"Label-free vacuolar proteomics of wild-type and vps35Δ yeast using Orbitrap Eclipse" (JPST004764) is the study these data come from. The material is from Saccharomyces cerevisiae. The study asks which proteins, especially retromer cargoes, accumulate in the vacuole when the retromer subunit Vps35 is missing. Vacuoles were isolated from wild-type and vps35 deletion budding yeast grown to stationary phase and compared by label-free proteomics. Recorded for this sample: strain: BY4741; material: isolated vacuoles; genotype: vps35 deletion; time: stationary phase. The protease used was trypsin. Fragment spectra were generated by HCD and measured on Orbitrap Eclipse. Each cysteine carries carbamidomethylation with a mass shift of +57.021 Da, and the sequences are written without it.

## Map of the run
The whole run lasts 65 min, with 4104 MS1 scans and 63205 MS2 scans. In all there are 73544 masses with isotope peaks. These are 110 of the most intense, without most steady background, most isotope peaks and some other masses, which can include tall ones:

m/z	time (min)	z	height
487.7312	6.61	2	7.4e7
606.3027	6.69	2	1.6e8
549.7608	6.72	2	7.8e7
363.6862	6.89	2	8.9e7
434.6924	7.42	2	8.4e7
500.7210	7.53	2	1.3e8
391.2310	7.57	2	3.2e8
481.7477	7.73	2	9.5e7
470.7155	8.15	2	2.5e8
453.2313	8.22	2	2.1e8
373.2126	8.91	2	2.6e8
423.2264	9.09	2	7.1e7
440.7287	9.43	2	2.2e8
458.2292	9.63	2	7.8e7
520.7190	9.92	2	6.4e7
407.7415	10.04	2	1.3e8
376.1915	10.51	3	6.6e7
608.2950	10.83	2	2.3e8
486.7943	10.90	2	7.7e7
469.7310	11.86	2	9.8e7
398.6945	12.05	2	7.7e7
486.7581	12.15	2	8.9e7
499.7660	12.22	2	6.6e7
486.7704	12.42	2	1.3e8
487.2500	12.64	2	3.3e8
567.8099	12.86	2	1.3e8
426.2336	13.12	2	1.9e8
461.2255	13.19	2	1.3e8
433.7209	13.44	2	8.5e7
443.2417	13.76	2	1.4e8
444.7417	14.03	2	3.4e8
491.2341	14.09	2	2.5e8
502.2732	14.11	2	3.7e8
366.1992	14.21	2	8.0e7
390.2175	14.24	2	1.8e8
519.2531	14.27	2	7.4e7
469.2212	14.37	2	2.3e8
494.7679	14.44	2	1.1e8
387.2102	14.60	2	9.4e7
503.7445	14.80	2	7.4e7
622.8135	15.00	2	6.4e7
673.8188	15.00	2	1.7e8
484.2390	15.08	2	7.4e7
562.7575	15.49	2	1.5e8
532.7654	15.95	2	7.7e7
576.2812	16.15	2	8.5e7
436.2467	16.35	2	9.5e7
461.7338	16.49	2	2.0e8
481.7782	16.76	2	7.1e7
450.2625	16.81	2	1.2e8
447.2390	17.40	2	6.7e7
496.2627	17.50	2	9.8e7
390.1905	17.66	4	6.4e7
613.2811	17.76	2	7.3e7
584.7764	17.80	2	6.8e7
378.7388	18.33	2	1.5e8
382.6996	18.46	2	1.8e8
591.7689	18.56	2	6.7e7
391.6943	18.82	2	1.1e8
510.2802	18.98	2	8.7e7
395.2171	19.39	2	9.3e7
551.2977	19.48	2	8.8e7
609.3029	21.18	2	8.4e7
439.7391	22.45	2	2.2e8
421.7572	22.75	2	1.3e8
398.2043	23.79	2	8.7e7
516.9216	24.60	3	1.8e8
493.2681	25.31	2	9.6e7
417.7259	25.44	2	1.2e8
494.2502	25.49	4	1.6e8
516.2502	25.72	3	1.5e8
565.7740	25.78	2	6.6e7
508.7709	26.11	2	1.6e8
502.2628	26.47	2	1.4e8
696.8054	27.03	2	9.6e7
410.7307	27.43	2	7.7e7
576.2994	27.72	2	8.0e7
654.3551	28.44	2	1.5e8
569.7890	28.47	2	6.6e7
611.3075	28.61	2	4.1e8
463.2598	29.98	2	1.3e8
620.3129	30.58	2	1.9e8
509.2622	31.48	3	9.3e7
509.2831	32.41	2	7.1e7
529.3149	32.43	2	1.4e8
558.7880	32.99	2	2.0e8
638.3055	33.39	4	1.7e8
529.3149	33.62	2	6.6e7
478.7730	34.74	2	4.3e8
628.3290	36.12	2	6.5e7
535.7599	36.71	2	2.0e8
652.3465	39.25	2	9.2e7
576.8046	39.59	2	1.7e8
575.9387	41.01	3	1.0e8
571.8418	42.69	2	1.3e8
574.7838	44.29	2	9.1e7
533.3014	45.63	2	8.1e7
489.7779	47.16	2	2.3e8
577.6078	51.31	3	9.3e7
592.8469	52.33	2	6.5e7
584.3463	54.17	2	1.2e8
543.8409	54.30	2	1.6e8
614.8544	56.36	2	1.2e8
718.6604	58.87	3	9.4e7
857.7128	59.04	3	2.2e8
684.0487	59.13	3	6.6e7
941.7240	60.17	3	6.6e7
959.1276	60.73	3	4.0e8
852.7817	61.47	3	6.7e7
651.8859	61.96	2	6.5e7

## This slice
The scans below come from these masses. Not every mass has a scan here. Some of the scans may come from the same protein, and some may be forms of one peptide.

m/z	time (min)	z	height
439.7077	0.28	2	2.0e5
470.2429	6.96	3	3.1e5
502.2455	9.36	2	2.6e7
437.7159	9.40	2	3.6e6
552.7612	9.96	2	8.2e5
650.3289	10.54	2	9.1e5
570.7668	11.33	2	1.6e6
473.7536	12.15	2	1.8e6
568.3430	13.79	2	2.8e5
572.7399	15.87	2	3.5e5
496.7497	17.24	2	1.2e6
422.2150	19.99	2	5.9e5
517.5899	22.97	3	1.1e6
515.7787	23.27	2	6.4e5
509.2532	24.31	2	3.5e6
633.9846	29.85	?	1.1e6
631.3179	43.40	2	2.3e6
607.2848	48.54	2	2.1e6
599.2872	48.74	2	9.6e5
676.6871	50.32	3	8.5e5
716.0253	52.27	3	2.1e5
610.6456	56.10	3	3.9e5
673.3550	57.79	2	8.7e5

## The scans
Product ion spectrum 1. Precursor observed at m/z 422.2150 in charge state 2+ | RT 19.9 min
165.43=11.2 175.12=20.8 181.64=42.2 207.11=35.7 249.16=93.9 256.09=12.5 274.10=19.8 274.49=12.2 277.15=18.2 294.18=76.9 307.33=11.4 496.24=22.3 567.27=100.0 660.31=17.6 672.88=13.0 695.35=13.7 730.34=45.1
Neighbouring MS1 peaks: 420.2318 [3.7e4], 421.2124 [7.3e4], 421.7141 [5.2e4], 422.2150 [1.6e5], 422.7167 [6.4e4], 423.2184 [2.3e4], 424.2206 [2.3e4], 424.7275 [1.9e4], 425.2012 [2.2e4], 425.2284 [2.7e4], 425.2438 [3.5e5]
Top hit: LYASDFK
ID confidence: confident, 99%
Other candidates: n/a
Protein: Sterol esterase 2 (YEH2, Q07950)
Explained peaks:
- y2 +FK, 294.18
- y4 +SD, 496.24
- y5 +A, 567.27
- y6 +Y, 730.34
- b2 +LY, 277.15
- a2, 249.16
- internal ASD-H2O, 256.09
- internal ASD, 274.10

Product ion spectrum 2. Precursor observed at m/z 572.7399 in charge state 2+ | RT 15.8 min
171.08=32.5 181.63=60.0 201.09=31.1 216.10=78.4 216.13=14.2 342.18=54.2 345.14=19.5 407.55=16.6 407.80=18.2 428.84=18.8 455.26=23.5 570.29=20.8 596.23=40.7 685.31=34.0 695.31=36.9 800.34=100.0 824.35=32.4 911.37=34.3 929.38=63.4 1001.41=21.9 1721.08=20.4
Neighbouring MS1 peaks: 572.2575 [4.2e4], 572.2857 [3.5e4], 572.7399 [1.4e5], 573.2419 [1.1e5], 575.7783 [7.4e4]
Top hit: SGAEDDDIHVS
ID confidence: confident, 99%
Other candidates: n/a
Protein: Protein transport protein YIF1 (YIF1, P53845)
Explained peaks:
- y3 +HVS, 342.18
- y4 +I, 455.26
- y5 +D, 570.29
- y6 +D, 685.31
- y7 +D, 800.34
- y8 +E, 929.38
- b3 +SGA, 216.10
- b4 +E, 345.14
- y8-H2O, 911.37
- internal AE, 201.09

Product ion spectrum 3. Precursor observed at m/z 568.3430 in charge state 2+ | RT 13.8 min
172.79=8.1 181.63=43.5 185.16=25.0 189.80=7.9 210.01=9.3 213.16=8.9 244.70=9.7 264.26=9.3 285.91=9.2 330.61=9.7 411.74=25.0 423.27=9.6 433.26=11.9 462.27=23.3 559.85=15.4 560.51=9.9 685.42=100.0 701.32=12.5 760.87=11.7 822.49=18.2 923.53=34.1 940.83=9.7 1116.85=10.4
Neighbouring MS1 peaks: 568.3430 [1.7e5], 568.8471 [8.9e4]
Top hit: VITHPIAGTVK
ID confidence: likely, 75%
Other candidates: n/a
Protein: Anthranilate synthase component 1 (TRP2, P00899), if the peptide is right
Explained peaks:
- y7, 685.42
- y8 +H, 822.49
- y8²⁺, 411.74
- y9 +T, 923.53
- y9²⁺, 462.27
- b2 +VI, 213.16
- b4-H2O, 433.26
- a2, 185.16

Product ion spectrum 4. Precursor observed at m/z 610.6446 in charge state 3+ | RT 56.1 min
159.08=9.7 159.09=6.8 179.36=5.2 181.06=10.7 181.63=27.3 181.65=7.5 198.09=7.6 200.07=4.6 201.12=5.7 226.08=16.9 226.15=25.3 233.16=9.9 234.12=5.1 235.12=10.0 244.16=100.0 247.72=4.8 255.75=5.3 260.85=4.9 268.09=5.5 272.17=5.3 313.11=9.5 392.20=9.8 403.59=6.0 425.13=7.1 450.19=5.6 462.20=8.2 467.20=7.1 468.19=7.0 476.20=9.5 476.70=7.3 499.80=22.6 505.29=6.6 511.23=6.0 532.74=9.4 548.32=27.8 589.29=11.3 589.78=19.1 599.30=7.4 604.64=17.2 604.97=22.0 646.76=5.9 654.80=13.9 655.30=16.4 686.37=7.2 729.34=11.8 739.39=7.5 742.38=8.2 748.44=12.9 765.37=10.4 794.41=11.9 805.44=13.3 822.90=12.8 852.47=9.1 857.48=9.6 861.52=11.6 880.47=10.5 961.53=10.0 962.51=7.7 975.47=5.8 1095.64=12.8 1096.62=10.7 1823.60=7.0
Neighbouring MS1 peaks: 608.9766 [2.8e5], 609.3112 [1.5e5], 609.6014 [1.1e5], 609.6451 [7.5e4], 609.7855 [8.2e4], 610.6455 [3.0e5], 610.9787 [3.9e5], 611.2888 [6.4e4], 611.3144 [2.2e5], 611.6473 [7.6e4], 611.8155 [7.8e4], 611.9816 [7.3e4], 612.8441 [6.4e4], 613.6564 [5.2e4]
Top hit: QNSEEFPHIIMFIPK
ID confidence: confident, 99%
Other candidates: n/a
Protein: Sterol esterase 2 (YEH2, Q07950)
Explained peaks:
- y2 +PK, 244.16
- y6, 748.44
- y7 +I, 861.52
- y8²⁺ +H, 499.80
- y9 +P, 1095.64
- y9²⁺, 548.32
- y11²⁺ +EF, 686.37
- y13²⁺ +SE, 794.41
- y2-H2O, 226.15
- y12-NH3²⁺, 742.38
- b2-NH3, 226.08
- b3-NH3, 313.11
- b8-H2O²⁺, 476.20
- b9-H2O²⁺, 532.74
- b10-H2O²⁺, 589.29
- b11-H2O²⁺, 654.80
- p-H2O³⁺, 604.64
- p-NH3³⁺, 604.97
- internal PH, 235.12
- internal IMF, 392.20
- internal EFPH, 511.23
- internal PHIIMF, 739.39
- b11-H2O²⁺ 13C, 655.30

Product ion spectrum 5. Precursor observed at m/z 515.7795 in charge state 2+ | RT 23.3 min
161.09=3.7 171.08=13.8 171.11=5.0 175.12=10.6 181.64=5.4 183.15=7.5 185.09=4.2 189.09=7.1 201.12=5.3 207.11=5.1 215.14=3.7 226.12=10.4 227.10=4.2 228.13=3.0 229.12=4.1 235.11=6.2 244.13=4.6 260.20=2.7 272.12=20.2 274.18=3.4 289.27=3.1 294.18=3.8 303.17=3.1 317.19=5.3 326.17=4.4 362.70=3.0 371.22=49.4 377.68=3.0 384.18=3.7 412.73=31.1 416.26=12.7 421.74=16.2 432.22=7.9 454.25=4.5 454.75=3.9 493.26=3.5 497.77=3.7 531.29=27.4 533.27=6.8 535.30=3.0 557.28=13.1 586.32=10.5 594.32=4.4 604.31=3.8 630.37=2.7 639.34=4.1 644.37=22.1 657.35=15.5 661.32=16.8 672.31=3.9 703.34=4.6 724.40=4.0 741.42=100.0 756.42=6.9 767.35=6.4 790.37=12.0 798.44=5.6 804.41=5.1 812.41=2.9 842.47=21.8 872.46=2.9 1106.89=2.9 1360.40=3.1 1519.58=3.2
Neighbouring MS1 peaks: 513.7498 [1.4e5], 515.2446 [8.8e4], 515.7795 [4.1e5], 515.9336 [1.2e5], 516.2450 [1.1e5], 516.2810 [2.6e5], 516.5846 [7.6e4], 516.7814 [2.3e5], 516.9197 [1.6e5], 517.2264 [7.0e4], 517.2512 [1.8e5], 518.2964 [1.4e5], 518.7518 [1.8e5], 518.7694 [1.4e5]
Top hit: STTPLDLQR
ID confidence: confident, 99%
Other candidates: n/a
Protein: Sterol esterase 2 (YEH2, Q07950)
Explained peaks:
- y1 +R, 175.12
- y2 +Q, 303.17
- y3 +L, 416.26
- y4 +D, 531.29
- y5 +L, 644.37
- y6 +P, 741.42
- y6²⁺, 371.22
- y7 +T, 842.47
- y7²⁺, 421.74
- b2 +ST, 189.09
- y6-NH3, 724.40
- y6-NH3²⁺, 362.70
- y7-H2O²⁺, 412.73
- b2-H2O, 171.08
- b3-H2O, 272.12
- a2, 161.09
- internal LD-CO, 201.12
- internal LD, 229.12
- internal PLD, 326.17

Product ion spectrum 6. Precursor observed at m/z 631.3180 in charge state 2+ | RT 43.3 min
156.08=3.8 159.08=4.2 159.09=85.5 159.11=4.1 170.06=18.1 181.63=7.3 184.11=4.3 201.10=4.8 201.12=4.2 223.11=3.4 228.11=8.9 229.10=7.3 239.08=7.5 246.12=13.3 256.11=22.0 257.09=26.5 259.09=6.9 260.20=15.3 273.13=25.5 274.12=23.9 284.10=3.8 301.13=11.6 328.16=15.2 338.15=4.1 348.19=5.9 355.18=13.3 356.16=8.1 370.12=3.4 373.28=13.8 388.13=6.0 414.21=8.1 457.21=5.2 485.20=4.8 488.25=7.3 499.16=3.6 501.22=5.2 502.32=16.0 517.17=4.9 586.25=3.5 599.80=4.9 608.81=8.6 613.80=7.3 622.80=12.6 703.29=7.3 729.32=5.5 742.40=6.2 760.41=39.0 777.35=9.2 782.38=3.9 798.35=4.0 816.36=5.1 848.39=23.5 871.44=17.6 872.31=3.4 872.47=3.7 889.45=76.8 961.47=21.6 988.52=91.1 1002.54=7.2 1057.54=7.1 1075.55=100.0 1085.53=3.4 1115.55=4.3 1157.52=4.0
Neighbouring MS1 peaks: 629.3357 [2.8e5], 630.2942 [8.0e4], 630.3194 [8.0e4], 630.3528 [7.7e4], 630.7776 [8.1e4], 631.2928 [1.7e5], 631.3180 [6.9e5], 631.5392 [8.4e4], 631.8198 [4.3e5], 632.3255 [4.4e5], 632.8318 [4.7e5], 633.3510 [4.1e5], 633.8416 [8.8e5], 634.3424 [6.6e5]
Top hit: WSVEEEELLK
ID confidence: confident, 99%
Other candidates: n/a
Protein: DNA-binding protein REB1 (REB1, P21538)
Explained peaks:
- y2 +LK, 260.20
- y3 +L, 373.28
- y4 +E, 502.32
- y6 +EE, 760.41
- y7 +E, 889.45
- y8 +V, 988.52
- y9 +S, 1075.55
- b2 +WS, 274.12
- y6-H2O, 742.40
- y7-H2O, 871.44
- y9-H2O, 1057.54
- b2-H2O, 256.11
- b3-H2O, 355.18
- a2, 246.12
- p-NH3²⁺, 622.80
- internal EE, 259.09
- internal EEE-H2O, 370.12
- internal EEE, 388.13
- internal EEEL, 501.22
- internal EEEE, 517.17
- imm W, 159.09

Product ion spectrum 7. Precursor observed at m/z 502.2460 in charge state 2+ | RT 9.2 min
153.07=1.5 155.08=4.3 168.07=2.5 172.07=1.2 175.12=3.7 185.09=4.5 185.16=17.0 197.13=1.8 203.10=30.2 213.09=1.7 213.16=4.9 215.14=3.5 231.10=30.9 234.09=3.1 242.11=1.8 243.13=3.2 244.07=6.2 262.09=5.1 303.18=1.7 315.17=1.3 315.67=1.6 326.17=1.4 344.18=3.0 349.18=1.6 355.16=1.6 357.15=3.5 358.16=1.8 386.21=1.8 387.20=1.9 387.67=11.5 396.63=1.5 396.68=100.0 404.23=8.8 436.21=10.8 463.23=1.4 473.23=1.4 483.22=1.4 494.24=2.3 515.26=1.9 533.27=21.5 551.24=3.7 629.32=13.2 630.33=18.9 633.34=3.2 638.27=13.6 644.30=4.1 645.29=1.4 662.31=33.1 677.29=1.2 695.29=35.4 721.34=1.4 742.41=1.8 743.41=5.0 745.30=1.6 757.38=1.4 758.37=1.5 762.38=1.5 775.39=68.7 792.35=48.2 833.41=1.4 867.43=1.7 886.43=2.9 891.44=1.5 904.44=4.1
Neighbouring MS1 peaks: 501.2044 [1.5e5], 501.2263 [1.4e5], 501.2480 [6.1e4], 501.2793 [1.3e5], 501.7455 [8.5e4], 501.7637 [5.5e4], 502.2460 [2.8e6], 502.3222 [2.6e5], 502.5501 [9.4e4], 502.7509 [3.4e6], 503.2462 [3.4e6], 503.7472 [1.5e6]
Top hit: CTIPEQQK
ID confidence: probable, 90%
Other candidates: n/a
Protein: Probable quinone oxidoreductase (ZTA1, P38230)
Explained peaks:
- y5, 629.32
- y5²⁺, 315.17
- y6 +I, 742.41
- b2 +CT, 262.09
- y3-NH3, 386.21
- y4-NH3, 515.26
- b2-H2O, 244.07
- a2, 234.09
Probably mixed in: TELEETQR, 2+, precursor 503.24. Ions: y1 175.12, b2 231.10, y2 303.18, b3 344.18, y3 404.23, b4 473.23, y4 533.27, y5 662.31, y6 775.39, y7 904.44

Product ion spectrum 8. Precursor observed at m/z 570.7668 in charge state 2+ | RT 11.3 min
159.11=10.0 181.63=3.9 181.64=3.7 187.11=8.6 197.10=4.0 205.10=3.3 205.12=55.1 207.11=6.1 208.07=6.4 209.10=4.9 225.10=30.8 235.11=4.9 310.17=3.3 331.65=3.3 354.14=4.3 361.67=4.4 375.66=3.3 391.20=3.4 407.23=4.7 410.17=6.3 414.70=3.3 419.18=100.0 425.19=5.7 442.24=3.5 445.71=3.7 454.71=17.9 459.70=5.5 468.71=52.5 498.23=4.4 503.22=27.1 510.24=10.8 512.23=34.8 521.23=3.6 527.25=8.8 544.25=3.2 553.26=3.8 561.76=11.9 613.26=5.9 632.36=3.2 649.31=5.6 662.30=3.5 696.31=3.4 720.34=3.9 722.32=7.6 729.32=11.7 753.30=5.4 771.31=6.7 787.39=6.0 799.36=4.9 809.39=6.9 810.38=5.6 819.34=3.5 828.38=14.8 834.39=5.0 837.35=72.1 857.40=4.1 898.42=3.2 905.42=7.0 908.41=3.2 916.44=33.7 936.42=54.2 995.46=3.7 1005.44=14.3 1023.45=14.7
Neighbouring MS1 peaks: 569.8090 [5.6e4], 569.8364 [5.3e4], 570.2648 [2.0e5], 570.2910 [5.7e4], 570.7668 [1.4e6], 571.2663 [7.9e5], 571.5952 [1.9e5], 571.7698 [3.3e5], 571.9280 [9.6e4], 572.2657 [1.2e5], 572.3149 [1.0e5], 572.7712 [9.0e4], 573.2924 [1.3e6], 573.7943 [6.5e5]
Top hit: SHERPDDVSV
ID confidence: confident, 99%
Other candidates: n/a
Protein: Protein SUR7 (SUR7, P54003)
Explained peaks:
- y2 +SV, 205.12
- y7, 787.39
- y8 +E, 916.44
- y9²⁺ +H, 527.25
- b2 +SH, 225.10
- b3 +E, 354.14
- b4 +R, 510.24
- b6 +PD, 722.32
- b6²⁺, 361.67
- b7 +D, 837.35
- b7²⁺, 419.18
- b8 +V, 936.42
- b8²⁺, 468.71
- b9 +S, 1023.45
- b9²⁺, 512.23
- y2-H2O, 187.11
- y8-H2O, 898.42
- b7-H2O, 819.34
- b7-H2O²⁺, 410.17
- b8-H2O²⁺, 459.70
- b9-H2O, 1005.44
- b9-H2O²⁺, 503.22
- a2, 197.10
- a9, 995.46
- p-H2O²⁺, 561.76
- internal ERPD, 498.23

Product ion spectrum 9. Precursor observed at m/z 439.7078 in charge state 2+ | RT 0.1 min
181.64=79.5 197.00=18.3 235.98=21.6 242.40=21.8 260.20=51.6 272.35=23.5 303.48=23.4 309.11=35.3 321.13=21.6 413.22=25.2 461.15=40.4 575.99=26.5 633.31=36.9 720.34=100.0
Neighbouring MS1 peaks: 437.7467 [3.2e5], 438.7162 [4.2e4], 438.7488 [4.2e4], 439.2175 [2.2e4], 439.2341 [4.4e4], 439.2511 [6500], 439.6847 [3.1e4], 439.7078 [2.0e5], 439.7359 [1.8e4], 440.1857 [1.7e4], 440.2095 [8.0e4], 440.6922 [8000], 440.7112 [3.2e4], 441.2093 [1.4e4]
Top hit: GTSDEELK
ID confidence: probable, 90%
Other candidates: n/a
Protein: Probable quinone oxidoreductase (ZTA1, P38230)
Explained peaks:
- y2 +LK, 260.20
- y5 +DEE, 633.31
- y6 +S, 720.34
- internal SDEE, 461.15

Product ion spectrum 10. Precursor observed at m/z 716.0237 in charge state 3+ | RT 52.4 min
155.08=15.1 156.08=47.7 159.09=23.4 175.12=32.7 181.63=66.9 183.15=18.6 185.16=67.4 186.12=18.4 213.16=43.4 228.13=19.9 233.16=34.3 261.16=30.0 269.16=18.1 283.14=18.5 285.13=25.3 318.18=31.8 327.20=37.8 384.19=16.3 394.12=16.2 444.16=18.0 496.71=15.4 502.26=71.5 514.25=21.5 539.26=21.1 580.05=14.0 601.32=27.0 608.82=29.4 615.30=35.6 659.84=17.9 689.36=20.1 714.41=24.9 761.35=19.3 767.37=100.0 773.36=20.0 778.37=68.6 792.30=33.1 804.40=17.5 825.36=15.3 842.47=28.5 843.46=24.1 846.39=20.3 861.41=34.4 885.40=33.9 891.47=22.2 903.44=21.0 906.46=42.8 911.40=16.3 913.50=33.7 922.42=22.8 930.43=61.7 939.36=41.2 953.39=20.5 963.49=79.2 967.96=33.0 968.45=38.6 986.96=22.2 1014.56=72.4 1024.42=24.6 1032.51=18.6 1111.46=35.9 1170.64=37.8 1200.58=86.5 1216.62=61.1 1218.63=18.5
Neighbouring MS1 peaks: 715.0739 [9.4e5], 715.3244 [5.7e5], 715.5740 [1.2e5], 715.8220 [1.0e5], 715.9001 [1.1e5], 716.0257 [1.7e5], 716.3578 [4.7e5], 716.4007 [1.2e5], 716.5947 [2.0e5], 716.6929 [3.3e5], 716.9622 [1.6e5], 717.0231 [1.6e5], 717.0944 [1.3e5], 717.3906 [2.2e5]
Top hit: HSVSAGLDYPGVGPELAYWK
ID confidence: likely, 70%
Other candidates: n/a
Protein: Tryptophan synthase (TRP5, P00931), if the peptide is right
Explained peaks:
- y7, 906.46
- y8 +G, 963.49
- y11 +PGV, 1216.62
- y11²⁺, 608.82
- y14²⁺ +LDY, 804.40
- b6, 539.26
- b8 +LD, 767.37
- b8²⁺, 384.19
- b9 +Y, 930.43
- b10²⁺ +P, 514.25
- y17-NH3²⁺, 903.44
- imm W, 159.09

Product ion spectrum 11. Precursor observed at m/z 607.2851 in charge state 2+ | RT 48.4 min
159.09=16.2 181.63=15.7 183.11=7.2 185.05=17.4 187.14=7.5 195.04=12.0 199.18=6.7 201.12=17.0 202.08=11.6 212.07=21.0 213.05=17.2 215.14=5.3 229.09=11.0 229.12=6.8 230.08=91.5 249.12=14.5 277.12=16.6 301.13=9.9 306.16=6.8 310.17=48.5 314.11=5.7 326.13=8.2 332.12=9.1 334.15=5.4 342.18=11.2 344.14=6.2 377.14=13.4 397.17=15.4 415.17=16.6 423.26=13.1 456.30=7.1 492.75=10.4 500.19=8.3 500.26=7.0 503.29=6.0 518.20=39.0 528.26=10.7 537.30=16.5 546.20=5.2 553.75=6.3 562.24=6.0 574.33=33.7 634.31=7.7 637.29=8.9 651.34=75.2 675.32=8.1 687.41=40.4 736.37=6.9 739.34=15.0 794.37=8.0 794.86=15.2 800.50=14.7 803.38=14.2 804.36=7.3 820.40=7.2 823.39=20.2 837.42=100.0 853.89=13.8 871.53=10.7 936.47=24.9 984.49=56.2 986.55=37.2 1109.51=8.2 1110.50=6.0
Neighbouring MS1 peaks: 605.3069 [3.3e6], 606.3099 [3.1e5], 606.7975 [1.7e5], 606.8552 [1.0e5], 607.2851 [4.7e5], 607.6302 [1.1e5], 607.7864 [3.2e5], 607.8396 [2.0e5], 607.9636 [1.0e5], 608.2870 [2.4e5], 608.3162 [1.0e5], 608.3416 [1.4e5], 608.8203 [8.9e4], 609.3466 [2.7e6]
Top hit: DNFWNNIYK
ID confidence: confident, 99%
Other candidates: n/a
Protein: DNA-binding protein REB1 (REB1, P21538)
Explained peaks:
- y2 +YK, 310.17
- y3 +I, 423.26
- y4 +N, 537.30
- y5 +N, 651.34
- y6 +W, 837.42
- y7 +F, 984.49
- y7²⁺, 492.75
- b2 +DN, 230.08
- b3 +F, 377.14
- y5-NH3, 634.31
- y6-NH3, 820.40
- b2-H2O, 212.07
- b2-NH3, 213.05
- b4-NH3, 546.20
- a2, 202.08
- internal NN, 229.09
- internal WN, 301.13
- internal FW-CO, 306.16
- internal FW, 334.15
- internal NNI, 342.18
- internal WNN, 415.17
- internal WNNI, 528.26
- internal NFWN, 562.24
- imm W, 159.09
Probably mixed in: EVDALIAQLSR, 2+, precursor 607.84. Ions: b2 229.12, b3 344.14, y4 503.29, y5 574.33, y6 687.41, y7 800.50, y8 871.53

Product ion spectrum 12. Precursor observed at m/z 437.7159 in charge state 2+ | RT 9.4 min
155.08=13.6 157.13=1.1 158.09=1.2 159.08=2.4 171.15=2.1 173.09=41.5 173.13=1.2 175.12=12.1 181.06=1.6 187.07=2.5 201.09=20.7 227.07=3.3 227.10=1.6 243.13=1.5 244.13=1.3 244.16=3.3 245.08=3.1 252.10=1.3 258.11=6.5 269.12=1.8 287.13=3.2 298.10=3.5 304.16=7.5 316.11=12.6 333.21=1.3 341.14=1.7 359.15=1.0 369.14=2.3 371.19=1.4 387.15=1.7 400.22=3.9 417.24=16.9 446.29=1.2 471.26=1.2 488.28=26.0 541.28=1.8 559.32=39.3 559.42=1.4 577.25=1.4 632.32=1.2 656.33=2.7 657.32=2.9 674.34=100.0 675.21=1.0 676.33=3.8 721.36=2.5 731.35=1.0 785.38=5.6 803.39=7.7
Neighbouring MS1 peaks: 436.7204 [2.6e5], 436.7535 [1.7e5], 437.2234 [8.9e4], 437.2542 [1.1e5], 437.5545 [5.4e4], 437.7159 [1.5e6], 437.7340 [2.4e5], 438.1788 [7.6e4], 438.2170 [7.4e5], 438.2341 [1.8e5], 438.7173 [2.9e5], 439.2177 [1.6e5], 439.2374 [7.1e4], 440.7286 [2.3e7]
Top hit: AEDAALER
ID confidence: confident, 99%
Other candidates: n/a
Protein: DNA-binding protein REB1 (REB1, P21538)
Explained peaks:
- y1 +R, 175.12
- y2 +E, 304.16
- y3 +L, 417.24
- y4 +A, 488.28
- y5 +A, 559.32
- y6 +D, 674.34
- y7 +E, 803.39
- b2 +AE, 201.09
- b3 +D, 316.11
- b4 +A, 387.15
- y1-NH3, 158.09
- y2-NH3, 287.13
- y3-NH3, 400.22
- y4-NH3, 471.26
- y6-H2O, 656.33
- y6-NH3, 657.32
- y7-H2O, 785.38
- b3-H2O, 298.10
- b4-H2O, 369.14
- a2, 173.09
- a4, 359.15
- internal DA-CO, 159.08
- internal DA, 187.07
- internal ED-H2O, 227.07
- internal LE, 243.13
- internal ED, 245.08
- internal DAA, 258.11
- internal DAAL, 371.19

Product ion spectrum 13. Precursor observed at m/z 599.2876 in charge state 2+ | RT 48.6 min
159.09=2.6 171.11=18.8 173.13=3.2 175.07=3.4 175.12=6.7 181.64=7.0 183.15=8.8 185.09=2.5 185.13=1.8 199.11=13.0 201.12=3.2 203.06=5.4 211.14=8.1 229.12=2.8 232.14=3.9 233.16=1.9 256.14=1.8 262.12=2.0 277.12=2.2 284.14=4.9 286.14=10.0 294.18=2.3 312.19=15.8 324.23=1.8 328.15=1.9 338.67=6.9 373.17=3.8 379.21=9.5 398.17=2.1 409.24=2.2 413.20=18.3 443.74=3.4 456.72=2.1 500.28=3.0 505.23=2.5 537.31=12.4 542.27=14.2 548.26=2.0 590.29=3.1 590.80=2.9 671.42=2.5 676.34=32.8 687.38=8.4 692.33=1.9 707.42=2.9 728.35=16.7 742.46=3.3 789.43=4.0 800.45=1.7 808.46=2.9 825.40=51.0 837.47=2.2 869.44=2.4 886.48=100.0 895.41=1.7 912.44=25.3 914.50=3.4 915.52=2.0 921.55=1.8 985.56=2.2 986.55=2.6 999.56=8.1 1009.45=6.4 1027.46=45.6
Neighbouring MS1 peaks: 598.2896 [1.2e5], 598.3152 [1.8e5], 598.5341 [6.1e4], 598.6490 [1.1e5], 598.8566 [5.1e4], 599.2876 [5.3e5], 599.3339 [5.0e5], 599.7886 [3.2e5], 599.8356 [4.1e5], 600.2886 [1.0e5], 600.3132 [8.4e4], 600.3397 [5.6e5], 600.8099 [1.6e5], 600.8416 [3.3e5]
Top hit: GIDSPWYFGR
ID confidence: confident, 99%
Other candidates: n/a
Protein: Sterol esterase 2 (YEH2, Q07950)
Explained peaks:
- y1 +R, 175.12
- y2 +G, 232.14
- y3 +F, 379.21
- y4 +Y, 542.27
- y5 +W, 728.35
- y6 +P, 825.40
- y6²⁺, 413.20
- y7 +S, 912.44
- y7²⁺, 456.72
- y8 +D, 1027.46
- b2 +GI, 171.11
- b3 +D, 286.14
- b4 +S, 373.17
- y7-NH3, 895.41
- y8-H2O, 1009.45
- y8-H2O²⁺, 505.23
- p-H2O²⁺, 590.29
- internal DS-CO, 175.07
- internal SP, 185.09
- internal ID-CO, 201.12
- internal DS, 203.06
- internal ID, 229.12
- internal PW-CO, 256.14
- internal PW, 284.14
- imm W, 159.09

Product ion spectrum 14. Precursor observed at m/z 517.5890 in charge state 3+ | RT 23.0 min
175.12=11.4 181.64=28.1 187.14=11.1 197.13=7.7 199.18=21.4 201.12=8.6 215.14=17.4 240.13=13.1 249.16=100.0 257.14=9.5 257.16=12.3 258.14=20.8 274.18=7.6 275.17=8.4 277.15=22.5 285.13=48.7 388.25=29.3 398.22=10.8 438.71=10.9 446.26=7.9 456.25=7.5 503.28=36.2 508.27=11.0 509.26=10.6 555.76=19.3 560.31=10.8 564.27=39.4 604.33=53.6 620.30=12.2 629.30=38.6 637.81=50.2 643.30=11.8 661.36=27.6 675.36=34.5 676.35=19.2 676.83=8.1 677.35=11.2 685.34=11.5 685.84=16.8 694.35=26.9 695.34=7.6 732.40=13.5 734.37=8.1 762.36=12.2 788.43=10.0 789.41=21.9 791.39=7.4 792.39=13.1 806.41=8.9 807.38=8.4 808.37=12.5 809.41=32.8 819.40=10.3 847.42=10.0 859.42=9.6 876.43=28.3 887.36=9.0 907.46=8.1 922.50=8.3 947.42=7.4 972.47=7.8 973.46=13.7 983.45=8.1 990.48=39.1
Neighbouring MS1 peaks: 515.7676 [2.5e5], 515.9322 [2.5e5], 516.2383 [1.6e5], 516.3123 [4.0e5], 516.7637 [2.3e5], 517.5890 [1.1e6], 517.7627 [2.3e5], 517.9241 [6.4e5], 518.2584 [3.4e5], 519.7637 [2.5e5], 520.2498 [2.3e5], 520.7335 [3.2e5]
Top hit: YLFHNSNATDLQK
ID confidence: confident, 99%
Other candidates: n/a
Protein: Putative glycosyltransferase HOC1 (HOC1, P47124)
Explained peaks:
- y2 +QK, 275.17
- y3 +L, 388.25
- y4 +D, 503.28
- y5 +T, 604.33
- y6 +A, 675.36
- y7 +N, 789.41
- y9 +NS, 990.48
- y10²⁺ +H, 564.27
- y11²⁺ +F, 637.81
- y12²⁺ +L, 694.35
- b2 +YL, 277.15
- b6, 762.36
- b7²⁺ +N, 438.71
- y2-H2O, 257.16
- y2-NH3, 258.14
- y8-NH3, 859.42
- y9-H2O, 972.47
- y9-NH3, 973.46
- y10-NH3²⁺, 555.76
- y11-NH3²⁺, 629.30
- y12-H2O²⁺, 685.34
- y12-NH3²⁺, 685.84
- a2, 249.16
- internal FH, 285.13
- internal LFH, 398.22

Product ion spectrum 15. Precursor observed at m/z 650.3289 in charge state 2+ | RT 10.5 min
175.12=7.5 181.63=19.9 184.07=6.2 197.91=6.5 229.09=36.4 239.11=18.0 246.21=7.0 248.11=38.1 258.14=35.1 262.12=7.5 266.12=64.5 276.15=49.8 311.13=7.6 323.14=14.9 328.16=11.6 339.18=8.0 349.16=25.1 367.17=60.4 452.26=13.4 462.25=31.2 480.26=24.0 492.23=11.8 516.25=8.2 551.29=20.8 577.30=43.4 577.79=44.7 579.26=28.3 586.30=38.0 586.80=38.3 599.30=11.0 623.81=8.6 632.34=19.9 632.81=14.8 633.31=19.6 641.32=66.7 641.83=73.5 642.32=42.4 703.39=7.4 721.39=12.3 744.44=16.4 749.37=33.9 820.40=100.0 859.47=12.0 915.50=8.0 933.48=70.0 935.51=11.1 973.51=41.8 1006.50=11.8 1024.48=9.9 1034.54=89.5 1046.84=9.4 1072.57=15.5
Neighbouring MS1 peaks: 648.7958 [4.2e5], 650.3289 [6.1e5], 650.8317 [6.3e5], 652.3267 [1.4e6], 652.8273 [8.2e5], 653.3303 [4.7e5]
Top hit: GAHTIAVASTDEK
ID confidence: confident, 99%
Other candidates: n/a
Protein: Probable quinone oxidoreductase (ZTA1, P38230)
Explained peaks:
- y2 +EK, 276.15
- y4 +TD, 492.23
- y5 +S, 579.26
- y7 +VA, 749.37
- y8 +A, 820.40
- y9 +I, 933.48
- y10 +T, 1034.54
- y11²⁺ +H, 586.30
- b3 +GAH, 266.12
- b4 +T, 367.17
- b5 +I, 480.26
- b6 +A, 551.29
- y2-H2O, 258.14
- y11-H2O²⁺, 577.30
- b3-H2O, 248.11
- b4-H2O, 349.16
- b5-H2O, 462.25
- b8-H2O, 703.39
- a4, 339.18
- a5, 452.26
- p-H2O²⁺, 641.32
- internal HT, 239.11
- y11-H2O²⁺ 13C, 577.79
- y11²⁺ 13C, 586.80
- p-H2O²⁺ 13C, 641.83

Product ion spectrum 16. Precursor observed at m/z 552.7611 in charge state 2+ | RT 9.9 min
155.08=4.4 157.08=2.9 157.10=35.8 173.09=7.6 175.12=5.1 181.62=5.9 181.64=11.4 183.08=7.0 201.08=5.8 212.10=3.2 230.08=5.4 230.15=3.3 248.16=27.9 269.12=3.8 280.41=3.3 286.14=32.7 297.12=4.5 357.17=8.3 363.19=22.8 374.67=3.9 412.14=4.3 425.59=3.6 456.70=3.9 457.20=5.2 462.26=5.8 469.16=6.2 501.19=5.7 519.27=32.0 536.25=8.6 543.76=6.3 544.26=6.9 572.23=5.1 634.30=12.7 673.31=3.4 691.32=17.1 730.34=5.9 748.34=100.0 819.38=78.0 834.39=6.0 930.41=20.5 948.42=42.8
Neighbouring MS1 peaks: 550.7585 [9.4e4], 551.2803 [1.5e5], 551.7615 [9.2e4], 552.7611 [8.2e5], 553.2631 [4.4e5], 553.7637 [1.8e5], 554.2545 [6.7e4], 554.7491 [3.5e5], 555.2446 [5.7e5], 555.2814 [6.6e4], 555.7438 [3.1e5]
Top hit: GVEAGGDGVDTK
ID confidence: confident, 99%
Other candidates: n/a
Protein: Tryptophan synthase (TRP5, P00931)
Explained peaks:
- y2 +TK, 248.16
- y3 +D, 363.19
- y5 +GV, 519.27
- y6 +D, 634.30
- y7 +G, 691.32
- y8 +G, 748.34
- y8²⁺, 374.67
- y9 +A, 819.38
- y10 +E, 948.42
- b2 +GV, 157.10
- b3 +E, 286.14
- b4 +A, 357.17
- y2-H2O, 230.15
- y7-H2O, 673.31
- y8-H2O, 730.34
- y10-H2O, 930.41
- internal EA-CO, 173.09
- internal EA-H2O, 183.08
- internal EA, 201.08
- internal GGD, 230.08

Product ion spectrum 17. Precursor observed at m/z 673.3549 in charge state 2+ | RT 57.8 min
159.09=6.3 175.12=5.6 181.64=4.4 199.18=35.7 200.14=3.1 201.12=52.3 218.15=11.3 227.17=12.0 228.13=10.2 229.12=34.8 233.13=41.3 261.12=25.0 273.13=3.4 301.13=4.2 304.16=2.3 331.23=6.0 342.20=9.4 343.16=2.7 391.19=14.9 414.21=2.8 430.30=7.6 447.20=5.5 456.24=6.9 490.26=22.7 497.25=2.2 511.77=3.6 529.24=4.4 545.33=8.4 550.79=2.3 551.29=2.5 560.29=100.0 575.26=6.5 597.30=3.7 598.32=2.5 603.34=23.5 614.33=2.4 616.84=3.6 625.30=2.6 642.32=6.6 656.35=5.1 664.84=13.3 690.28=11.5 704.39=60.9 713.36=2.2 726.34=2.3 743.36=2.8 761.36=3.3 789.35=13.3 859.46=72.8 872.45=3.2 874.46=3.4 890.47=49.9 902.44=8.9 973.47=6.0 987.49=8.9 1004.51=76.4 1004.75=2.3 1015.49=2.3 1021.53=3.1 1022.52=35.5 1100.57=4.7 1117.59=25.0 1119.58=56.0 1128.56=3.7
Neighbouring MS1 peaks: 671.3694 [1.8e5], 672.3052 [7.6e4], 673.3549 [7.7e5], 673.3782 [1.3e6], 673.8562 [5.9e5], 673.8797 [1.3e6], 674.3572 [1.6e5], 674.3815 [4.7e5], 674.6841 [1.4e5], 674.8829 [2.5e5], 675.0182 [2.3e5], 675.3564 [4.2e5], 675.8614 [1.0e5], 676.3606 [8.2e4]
Top hit: DIINWTIVSER
ID confidence: confident, 99%
Other candidates: n/a
Protein: DNA-binding protein REB1 (REB1, P21538)
Explained peaks:
- y1 +R, 175.12
- y2 +E, 304.16
- y3 +S, 391.19
- y4 +V, 490.26
- y5 +I, 603.34
- y6 +T, 704.39
- y7 +W, 890.47
- y8 +N, 1004.51
- y9 +I, 1117.59
- b2 +DI, 229.12
- b3 +I, 342.20
- b4 +N, 456.24
- b5 +W, 642.32
- b6 +T, 743.36
- y7-H2O, 872.45
- y8-NH3, 987.49
- y9-NH3, 1100.57
- y9-NH3²⁺, 550.79
- b5-NH3, 625.30
- b6-NH3, 726.34
- a2, 201.12
- a5, 614.33
- p-NH3²⁺, 664.84
- internal II-CO, 199.18
- internal IN-CO, 200.14
- internal II, 227.17
- internal IN, 228.13
- internal NW-CO, 273.13
- internal NW, 301.13
- internal INW, 414.21
- imm W, 159.09
- y9-NH3²⁺ 13C, 551.29

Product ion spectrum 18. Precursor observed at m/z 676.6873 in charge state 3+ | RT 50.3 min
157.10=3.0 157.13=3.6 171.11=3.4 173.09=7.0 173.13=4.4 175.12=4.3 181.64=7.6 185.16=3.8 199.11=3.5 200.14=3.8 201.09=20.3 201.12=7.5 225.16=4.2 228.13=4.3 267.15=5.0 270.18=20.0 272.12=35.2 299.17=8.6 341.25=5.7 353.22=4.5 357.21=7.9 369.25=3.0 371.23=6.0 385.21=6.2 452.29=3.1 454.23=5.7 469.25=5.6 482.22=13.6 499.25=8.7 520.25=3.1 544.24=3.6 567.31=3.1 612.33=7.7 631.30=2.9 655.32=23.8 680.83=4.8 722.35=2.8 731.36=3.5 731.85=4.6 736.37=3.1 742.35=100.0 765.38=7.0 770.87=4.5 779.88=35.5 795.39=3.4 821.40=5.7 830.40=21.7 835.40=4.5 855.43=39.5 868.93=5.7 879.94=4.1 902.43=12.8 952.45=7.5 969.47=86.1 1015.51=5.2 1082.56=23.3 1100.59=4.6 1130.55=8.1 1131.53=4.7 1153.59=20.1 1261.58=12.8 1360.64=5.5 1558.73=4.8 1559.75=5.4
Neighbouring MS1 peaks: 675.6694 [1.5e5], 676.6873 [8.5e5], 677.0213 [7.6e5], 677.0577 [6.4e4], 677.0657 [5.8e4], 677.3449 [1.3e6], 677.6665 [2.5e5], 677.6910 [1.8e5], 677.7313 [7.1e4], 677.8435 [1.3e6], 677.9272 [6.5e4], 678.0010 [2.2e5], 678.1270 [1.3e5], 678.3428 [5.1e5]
Top hit: VGLVTPTVMDIHTSEMGIK
ID confidence: confident, 99%
Other candidates: n/a
Protein: Lipid droplet-associated triacylglycerol lipase (YPR147C, Q06522)
Explained peaks:
- y7, 765.38
- y8 +H, 902.43
- y9 +I, 1015.51
- y10 +D, 1130.55
- y11 +M, 1261.58
- y11²⁺, 631.30
- y12 +V, 1360.64
- y12²⁺, 680.83
- y13²⁺ +T, 731.36
- y14 +P, 1558.73
- y14²⁺, 779.88
- y15²⁺ +T, 830.40
- y16²⁺ +V, 879.94
- b2 +VG, 157.10
- b3 +L, 270.18
- b4 +V, 369.25
- y9-H2O²⁺, 499.25
- y13-H2O²⁺, 722.35
- y14-H2O²⁺, 770.87
- y15-H2O²⁺, 821.40
- b5-H2O, 452.29
- a4, 341.25
- internal GLVT, 371.23
- internal PTVMD, 544.24
- y13²⁺ 13C, 731.85
- y14 13C, 1559.75

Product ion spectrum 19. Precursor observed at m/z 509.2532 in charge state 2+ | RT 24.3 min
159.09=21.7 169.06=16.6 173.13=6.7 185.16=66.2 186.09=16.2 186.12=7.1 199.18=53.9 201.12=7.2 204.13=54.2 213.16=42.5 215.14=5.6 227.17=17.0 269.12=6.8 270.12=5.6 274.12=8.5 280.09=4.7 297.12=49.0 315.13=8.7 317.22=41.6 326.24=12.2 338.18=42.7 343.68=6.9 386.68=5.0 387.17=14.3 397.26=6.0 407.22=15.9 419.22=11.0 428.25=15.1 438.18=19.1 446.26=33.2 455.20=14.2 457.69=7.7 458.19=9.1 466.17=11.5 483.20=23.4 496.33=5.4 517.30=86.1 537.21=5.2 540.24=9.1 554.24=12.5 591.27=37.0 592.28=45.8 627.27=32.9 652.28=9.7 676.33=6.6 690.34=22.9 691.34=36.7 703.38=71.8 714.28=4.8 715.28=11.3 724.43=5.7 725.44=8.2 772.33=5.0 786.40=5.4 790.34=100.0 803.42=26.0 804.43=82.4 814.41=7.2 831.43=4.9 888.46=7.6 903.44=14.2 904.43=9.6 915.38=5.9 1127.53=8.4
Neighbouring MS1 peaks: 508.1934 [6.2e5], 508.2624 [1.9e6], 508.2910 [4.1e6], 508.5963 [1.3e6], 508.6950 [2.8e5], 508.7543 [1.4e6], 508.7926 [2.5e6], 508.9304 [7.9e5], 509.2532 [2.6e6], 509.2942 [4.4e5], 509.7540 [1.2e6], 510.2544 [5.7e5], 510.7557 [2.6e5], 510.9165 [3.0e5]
Top hit: EGQWAEIGK
ID confidence: confident, 99%
Other candidates: n/a
Protein: DNA-binding protein REB1 (REB1, P21538)
Explained peaks:
- y2 +GK, 204.13
- y3 +I, 317.22
- y4 +E, 446.26
- y5 +A, 517.30
- y6 +W, 703.38
- y7 +Q, 831.43
- y8 +G, 888.46
- b3 +EGQ, 315.13
- y2-H2O, 186.12
- y4-H2O, 428.25
- y6-NH3²⁺, 343.68
- y7-NH3, 814.41
- y7-H2O²⁺, 407.22
- b2-H2O, 169.06
- b3-H2O, 297.12
- b4-H2O, 483.20
- b5-H2O, 554.24
- internal WAE, 387.17
- imm W, 159.09

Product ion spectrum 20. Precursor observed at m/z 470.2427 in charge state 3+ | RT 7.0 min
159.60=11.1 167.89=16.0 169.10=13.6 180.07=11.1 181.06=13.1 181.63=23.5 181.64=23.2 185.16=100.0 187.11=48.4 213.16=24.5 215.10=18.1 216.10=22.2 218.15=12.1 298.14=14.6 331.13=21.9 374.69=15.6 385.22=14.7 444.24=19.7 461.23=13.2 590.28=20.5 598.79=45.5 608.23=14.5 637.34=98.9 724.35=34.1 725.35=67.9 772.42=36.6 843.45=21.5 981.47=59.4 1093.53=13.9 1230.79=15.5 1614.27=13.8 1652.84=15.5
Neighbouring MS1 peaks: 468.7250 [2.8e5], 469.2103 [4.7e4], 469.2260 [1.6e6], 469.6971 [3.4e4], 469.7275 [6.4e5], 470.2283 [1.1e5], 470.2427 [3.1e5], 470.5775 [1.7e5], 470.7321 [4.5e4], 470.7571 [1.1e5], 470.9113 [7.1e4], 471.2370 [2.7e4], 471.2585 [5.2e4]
Top hit: VISQDTQPHQQK
ID confidence: likely, 75%
Other candidates: n/a
Protein: DNA-binding protein REB1 (REB1, P21538), if the peptide is right
Explained peaks:
- y5, 637.34
- y8 +DTQ, 981.47
- y10²⁺ +SQ, 598.79
- b2 +VI, 213.16
- y3-H2O, 385.22
- y6-NH3²⁺, 374.69
- y10-NH3²⁺, 590.28
- a2, 185.16
- internal SQ, 216.10
- internal SQD, 331.13

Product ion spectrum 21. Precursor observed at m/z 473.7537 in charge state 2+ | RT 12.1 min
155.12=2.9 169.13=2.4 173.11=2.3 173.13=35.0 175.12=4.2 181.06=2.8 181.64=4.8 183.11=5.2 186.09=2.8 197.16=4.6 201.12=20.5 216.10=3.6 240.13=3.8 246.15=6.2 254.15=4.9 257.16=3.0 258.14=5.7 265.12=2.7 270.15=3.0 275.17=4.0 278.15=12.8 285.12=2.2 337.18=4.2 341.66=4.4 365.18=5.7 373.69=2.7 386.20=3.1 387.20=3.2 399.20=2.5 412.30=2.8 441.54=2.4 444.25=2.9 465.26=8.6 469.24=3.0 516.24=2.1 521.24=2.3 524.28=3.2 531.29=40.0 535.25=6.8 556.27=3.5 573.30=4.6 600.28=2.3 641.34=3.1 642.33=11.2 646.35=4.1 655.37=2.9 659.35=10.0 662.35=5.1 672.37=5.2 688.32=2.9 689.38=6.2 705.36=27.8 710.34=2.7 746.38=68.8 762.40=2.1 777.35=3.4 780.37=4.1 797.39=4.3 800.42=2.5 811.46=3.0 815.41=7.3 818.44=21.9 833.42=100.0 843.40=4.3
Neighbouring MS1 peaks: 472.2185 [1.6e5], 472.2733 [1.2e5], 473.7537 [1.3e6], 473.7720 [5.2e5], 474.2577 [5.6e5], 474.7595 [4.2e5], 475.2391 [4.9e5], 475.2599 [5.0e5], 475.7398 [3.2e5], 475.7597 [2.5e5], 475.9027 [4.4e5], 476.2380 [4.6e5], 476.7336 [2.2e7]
Top hit: ISSQGPVMK
ID confidence: confident, 99%
Other candidates: n/a
Protein: Probable quinone oxidoreductase (ZTA1, P38230)
Explained peaks:
- y2 +MK, 278.15
- y5 +GPV, 531.29
- y6 +Q, 659.35
- y7 +S, 746.38
- y7²⁺, 373.69
- y8 +S, 833.42
- b2 +IS, 201.12
- y6-NH3, 642.33
- y7-NH3²⁺, 365.18
- y8-H2O, 815.41
- b2-H2O, 183.11
- b3-H2O, 270.15
- a2, 173.13
- internal QG, 186.09
- internal SQ, 216.10
- internal GPV, 254.15

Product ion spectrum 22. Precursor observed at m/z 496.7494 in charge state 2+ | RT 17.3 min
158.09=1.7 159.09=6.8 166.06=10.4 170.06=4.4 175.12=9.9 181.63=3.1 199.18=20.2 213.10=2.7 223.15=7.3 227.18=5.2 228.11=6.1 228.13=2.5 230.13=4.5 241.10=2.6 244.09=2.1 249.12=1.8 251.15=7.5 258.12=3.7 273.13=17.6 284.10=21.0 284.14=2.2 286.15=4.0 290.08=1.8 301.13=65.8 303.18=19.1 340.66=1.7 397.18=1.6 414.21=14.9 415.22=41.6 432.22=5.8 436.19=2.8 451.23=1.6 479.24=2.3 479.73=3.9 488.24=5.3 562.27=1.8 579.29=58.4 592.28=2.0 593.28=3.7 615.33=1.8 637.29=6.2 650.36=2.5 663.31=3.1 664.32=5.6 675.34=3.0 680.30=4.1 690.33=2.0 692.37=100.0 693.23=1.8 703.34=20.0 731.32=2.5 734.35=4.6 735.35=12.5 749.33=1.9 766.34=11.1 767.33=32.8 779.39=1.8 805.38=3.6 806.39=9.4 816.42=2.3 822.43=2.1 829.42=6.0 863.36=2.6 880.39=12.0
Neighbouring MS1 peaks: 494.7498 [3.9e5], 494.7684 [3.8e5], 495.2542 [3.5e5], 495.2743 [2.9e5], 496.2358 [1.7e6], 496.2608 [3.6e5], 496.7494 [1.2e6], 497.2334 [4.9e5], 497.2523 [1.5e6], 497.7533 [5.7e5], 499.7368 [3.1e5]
Top hit: YHIFEQR
ID confidence: confident, 99%
Other candidates: n/a
Protein: DNA-binding protein REB1 (REB1, P21538) (or a close relative)
Explained peaks:
- y1 +R, 175.12
- y2 +Q, 303.18
- y3 +E, 432.22
- y4 +F, 579.29
- y5 +I, 692.37
- y6 +H, 829.42
- y6²⁺, 415.22
- b2 +YH, 301.13
- b3 +I, 414.21
- y2-NH3, 286.15
- y5-NH3, 675.34
- a2, 273.13
- p-NH3²⁺, 488.24
- internal HI-CO, 223.15
- internal HI, 251.15

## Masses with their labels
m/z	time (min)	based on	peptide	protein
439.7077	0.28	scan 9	GTSDEELK	ZTA1
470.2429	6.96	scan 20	VISQDTQPHQQK (uncertain)	REB1, if the peptide is right
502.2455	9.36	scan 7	CTIPEQQK	ZTA1
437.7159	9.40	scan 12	AEDAALER	REB1
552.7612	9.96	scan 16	GVEAGGDGVDTK	TRP5
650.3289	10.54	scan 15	GAHTIAVASTDEK	ZTA1
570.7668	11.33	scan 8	SHERPDDVSV	SUR7
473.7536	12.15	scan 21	ISSQGPVMK	ZTA1
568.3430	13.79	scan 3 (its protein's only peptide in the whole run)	VITHPIAGTVK (uncertain)	TRP2, if the peptide is right (rests on one peptide)
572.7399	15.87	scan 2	SGAEDDDIHVS	YIF1
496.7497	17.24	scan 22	YHIFEQR	REB1 (or a close relative)
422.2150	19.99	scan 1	LYASDFK	YEH2
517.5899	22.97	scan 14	YLFHNSNATDLQK	HOC1
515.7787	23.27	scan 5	STTPLDLQR	YEH2
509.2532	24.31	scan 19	EGQWAEIGK	REB1
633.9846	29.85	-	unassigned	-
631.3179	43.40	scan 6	WSVEEEELLK	REB1
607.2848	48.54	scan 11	DNFWNNIYK	REB1
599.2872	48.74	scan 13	GIDSPWYFGR	YEH2
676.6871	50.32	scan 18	VGLVTPTVMDIHTSEMGIK	YPR147C
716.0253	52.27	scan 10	HSVSAGLDYPGVGPELAYWK (uncertain)	TRP5, if the peptide is right
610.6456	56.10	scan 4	QNSEEFPHIIMFIPK	YEH2
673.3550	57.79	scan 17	DIINWTIVSER	REB1

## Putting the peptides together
- Scans 1, 4, 5 and 13: 4 peptides of Sterol esterase 2 (YEH2, Q07950). These scans cover residues 76-84, 303-309, 342-351 and 464-478 of its 538 residues.
- Scans 6, 11, 12, 17, 19 and 22: 6 peptides of DNA-binding protein REB1 (REB1, P21538). These scans cover residues 408-415, 443-451, 469-475, 494-502, 530-539 and 689-699 of its 810 residues. 1 of the peptides could also come from a close relative. Scan 20 may belong here too.
- Scans 7, 9, 15 and 21: 4 peptides of Probable quinone oxidoreductase (ZTA1, P38230). These scans cover residues 3-10, 105-113, 117-124 and 173-185 of its 334 residues.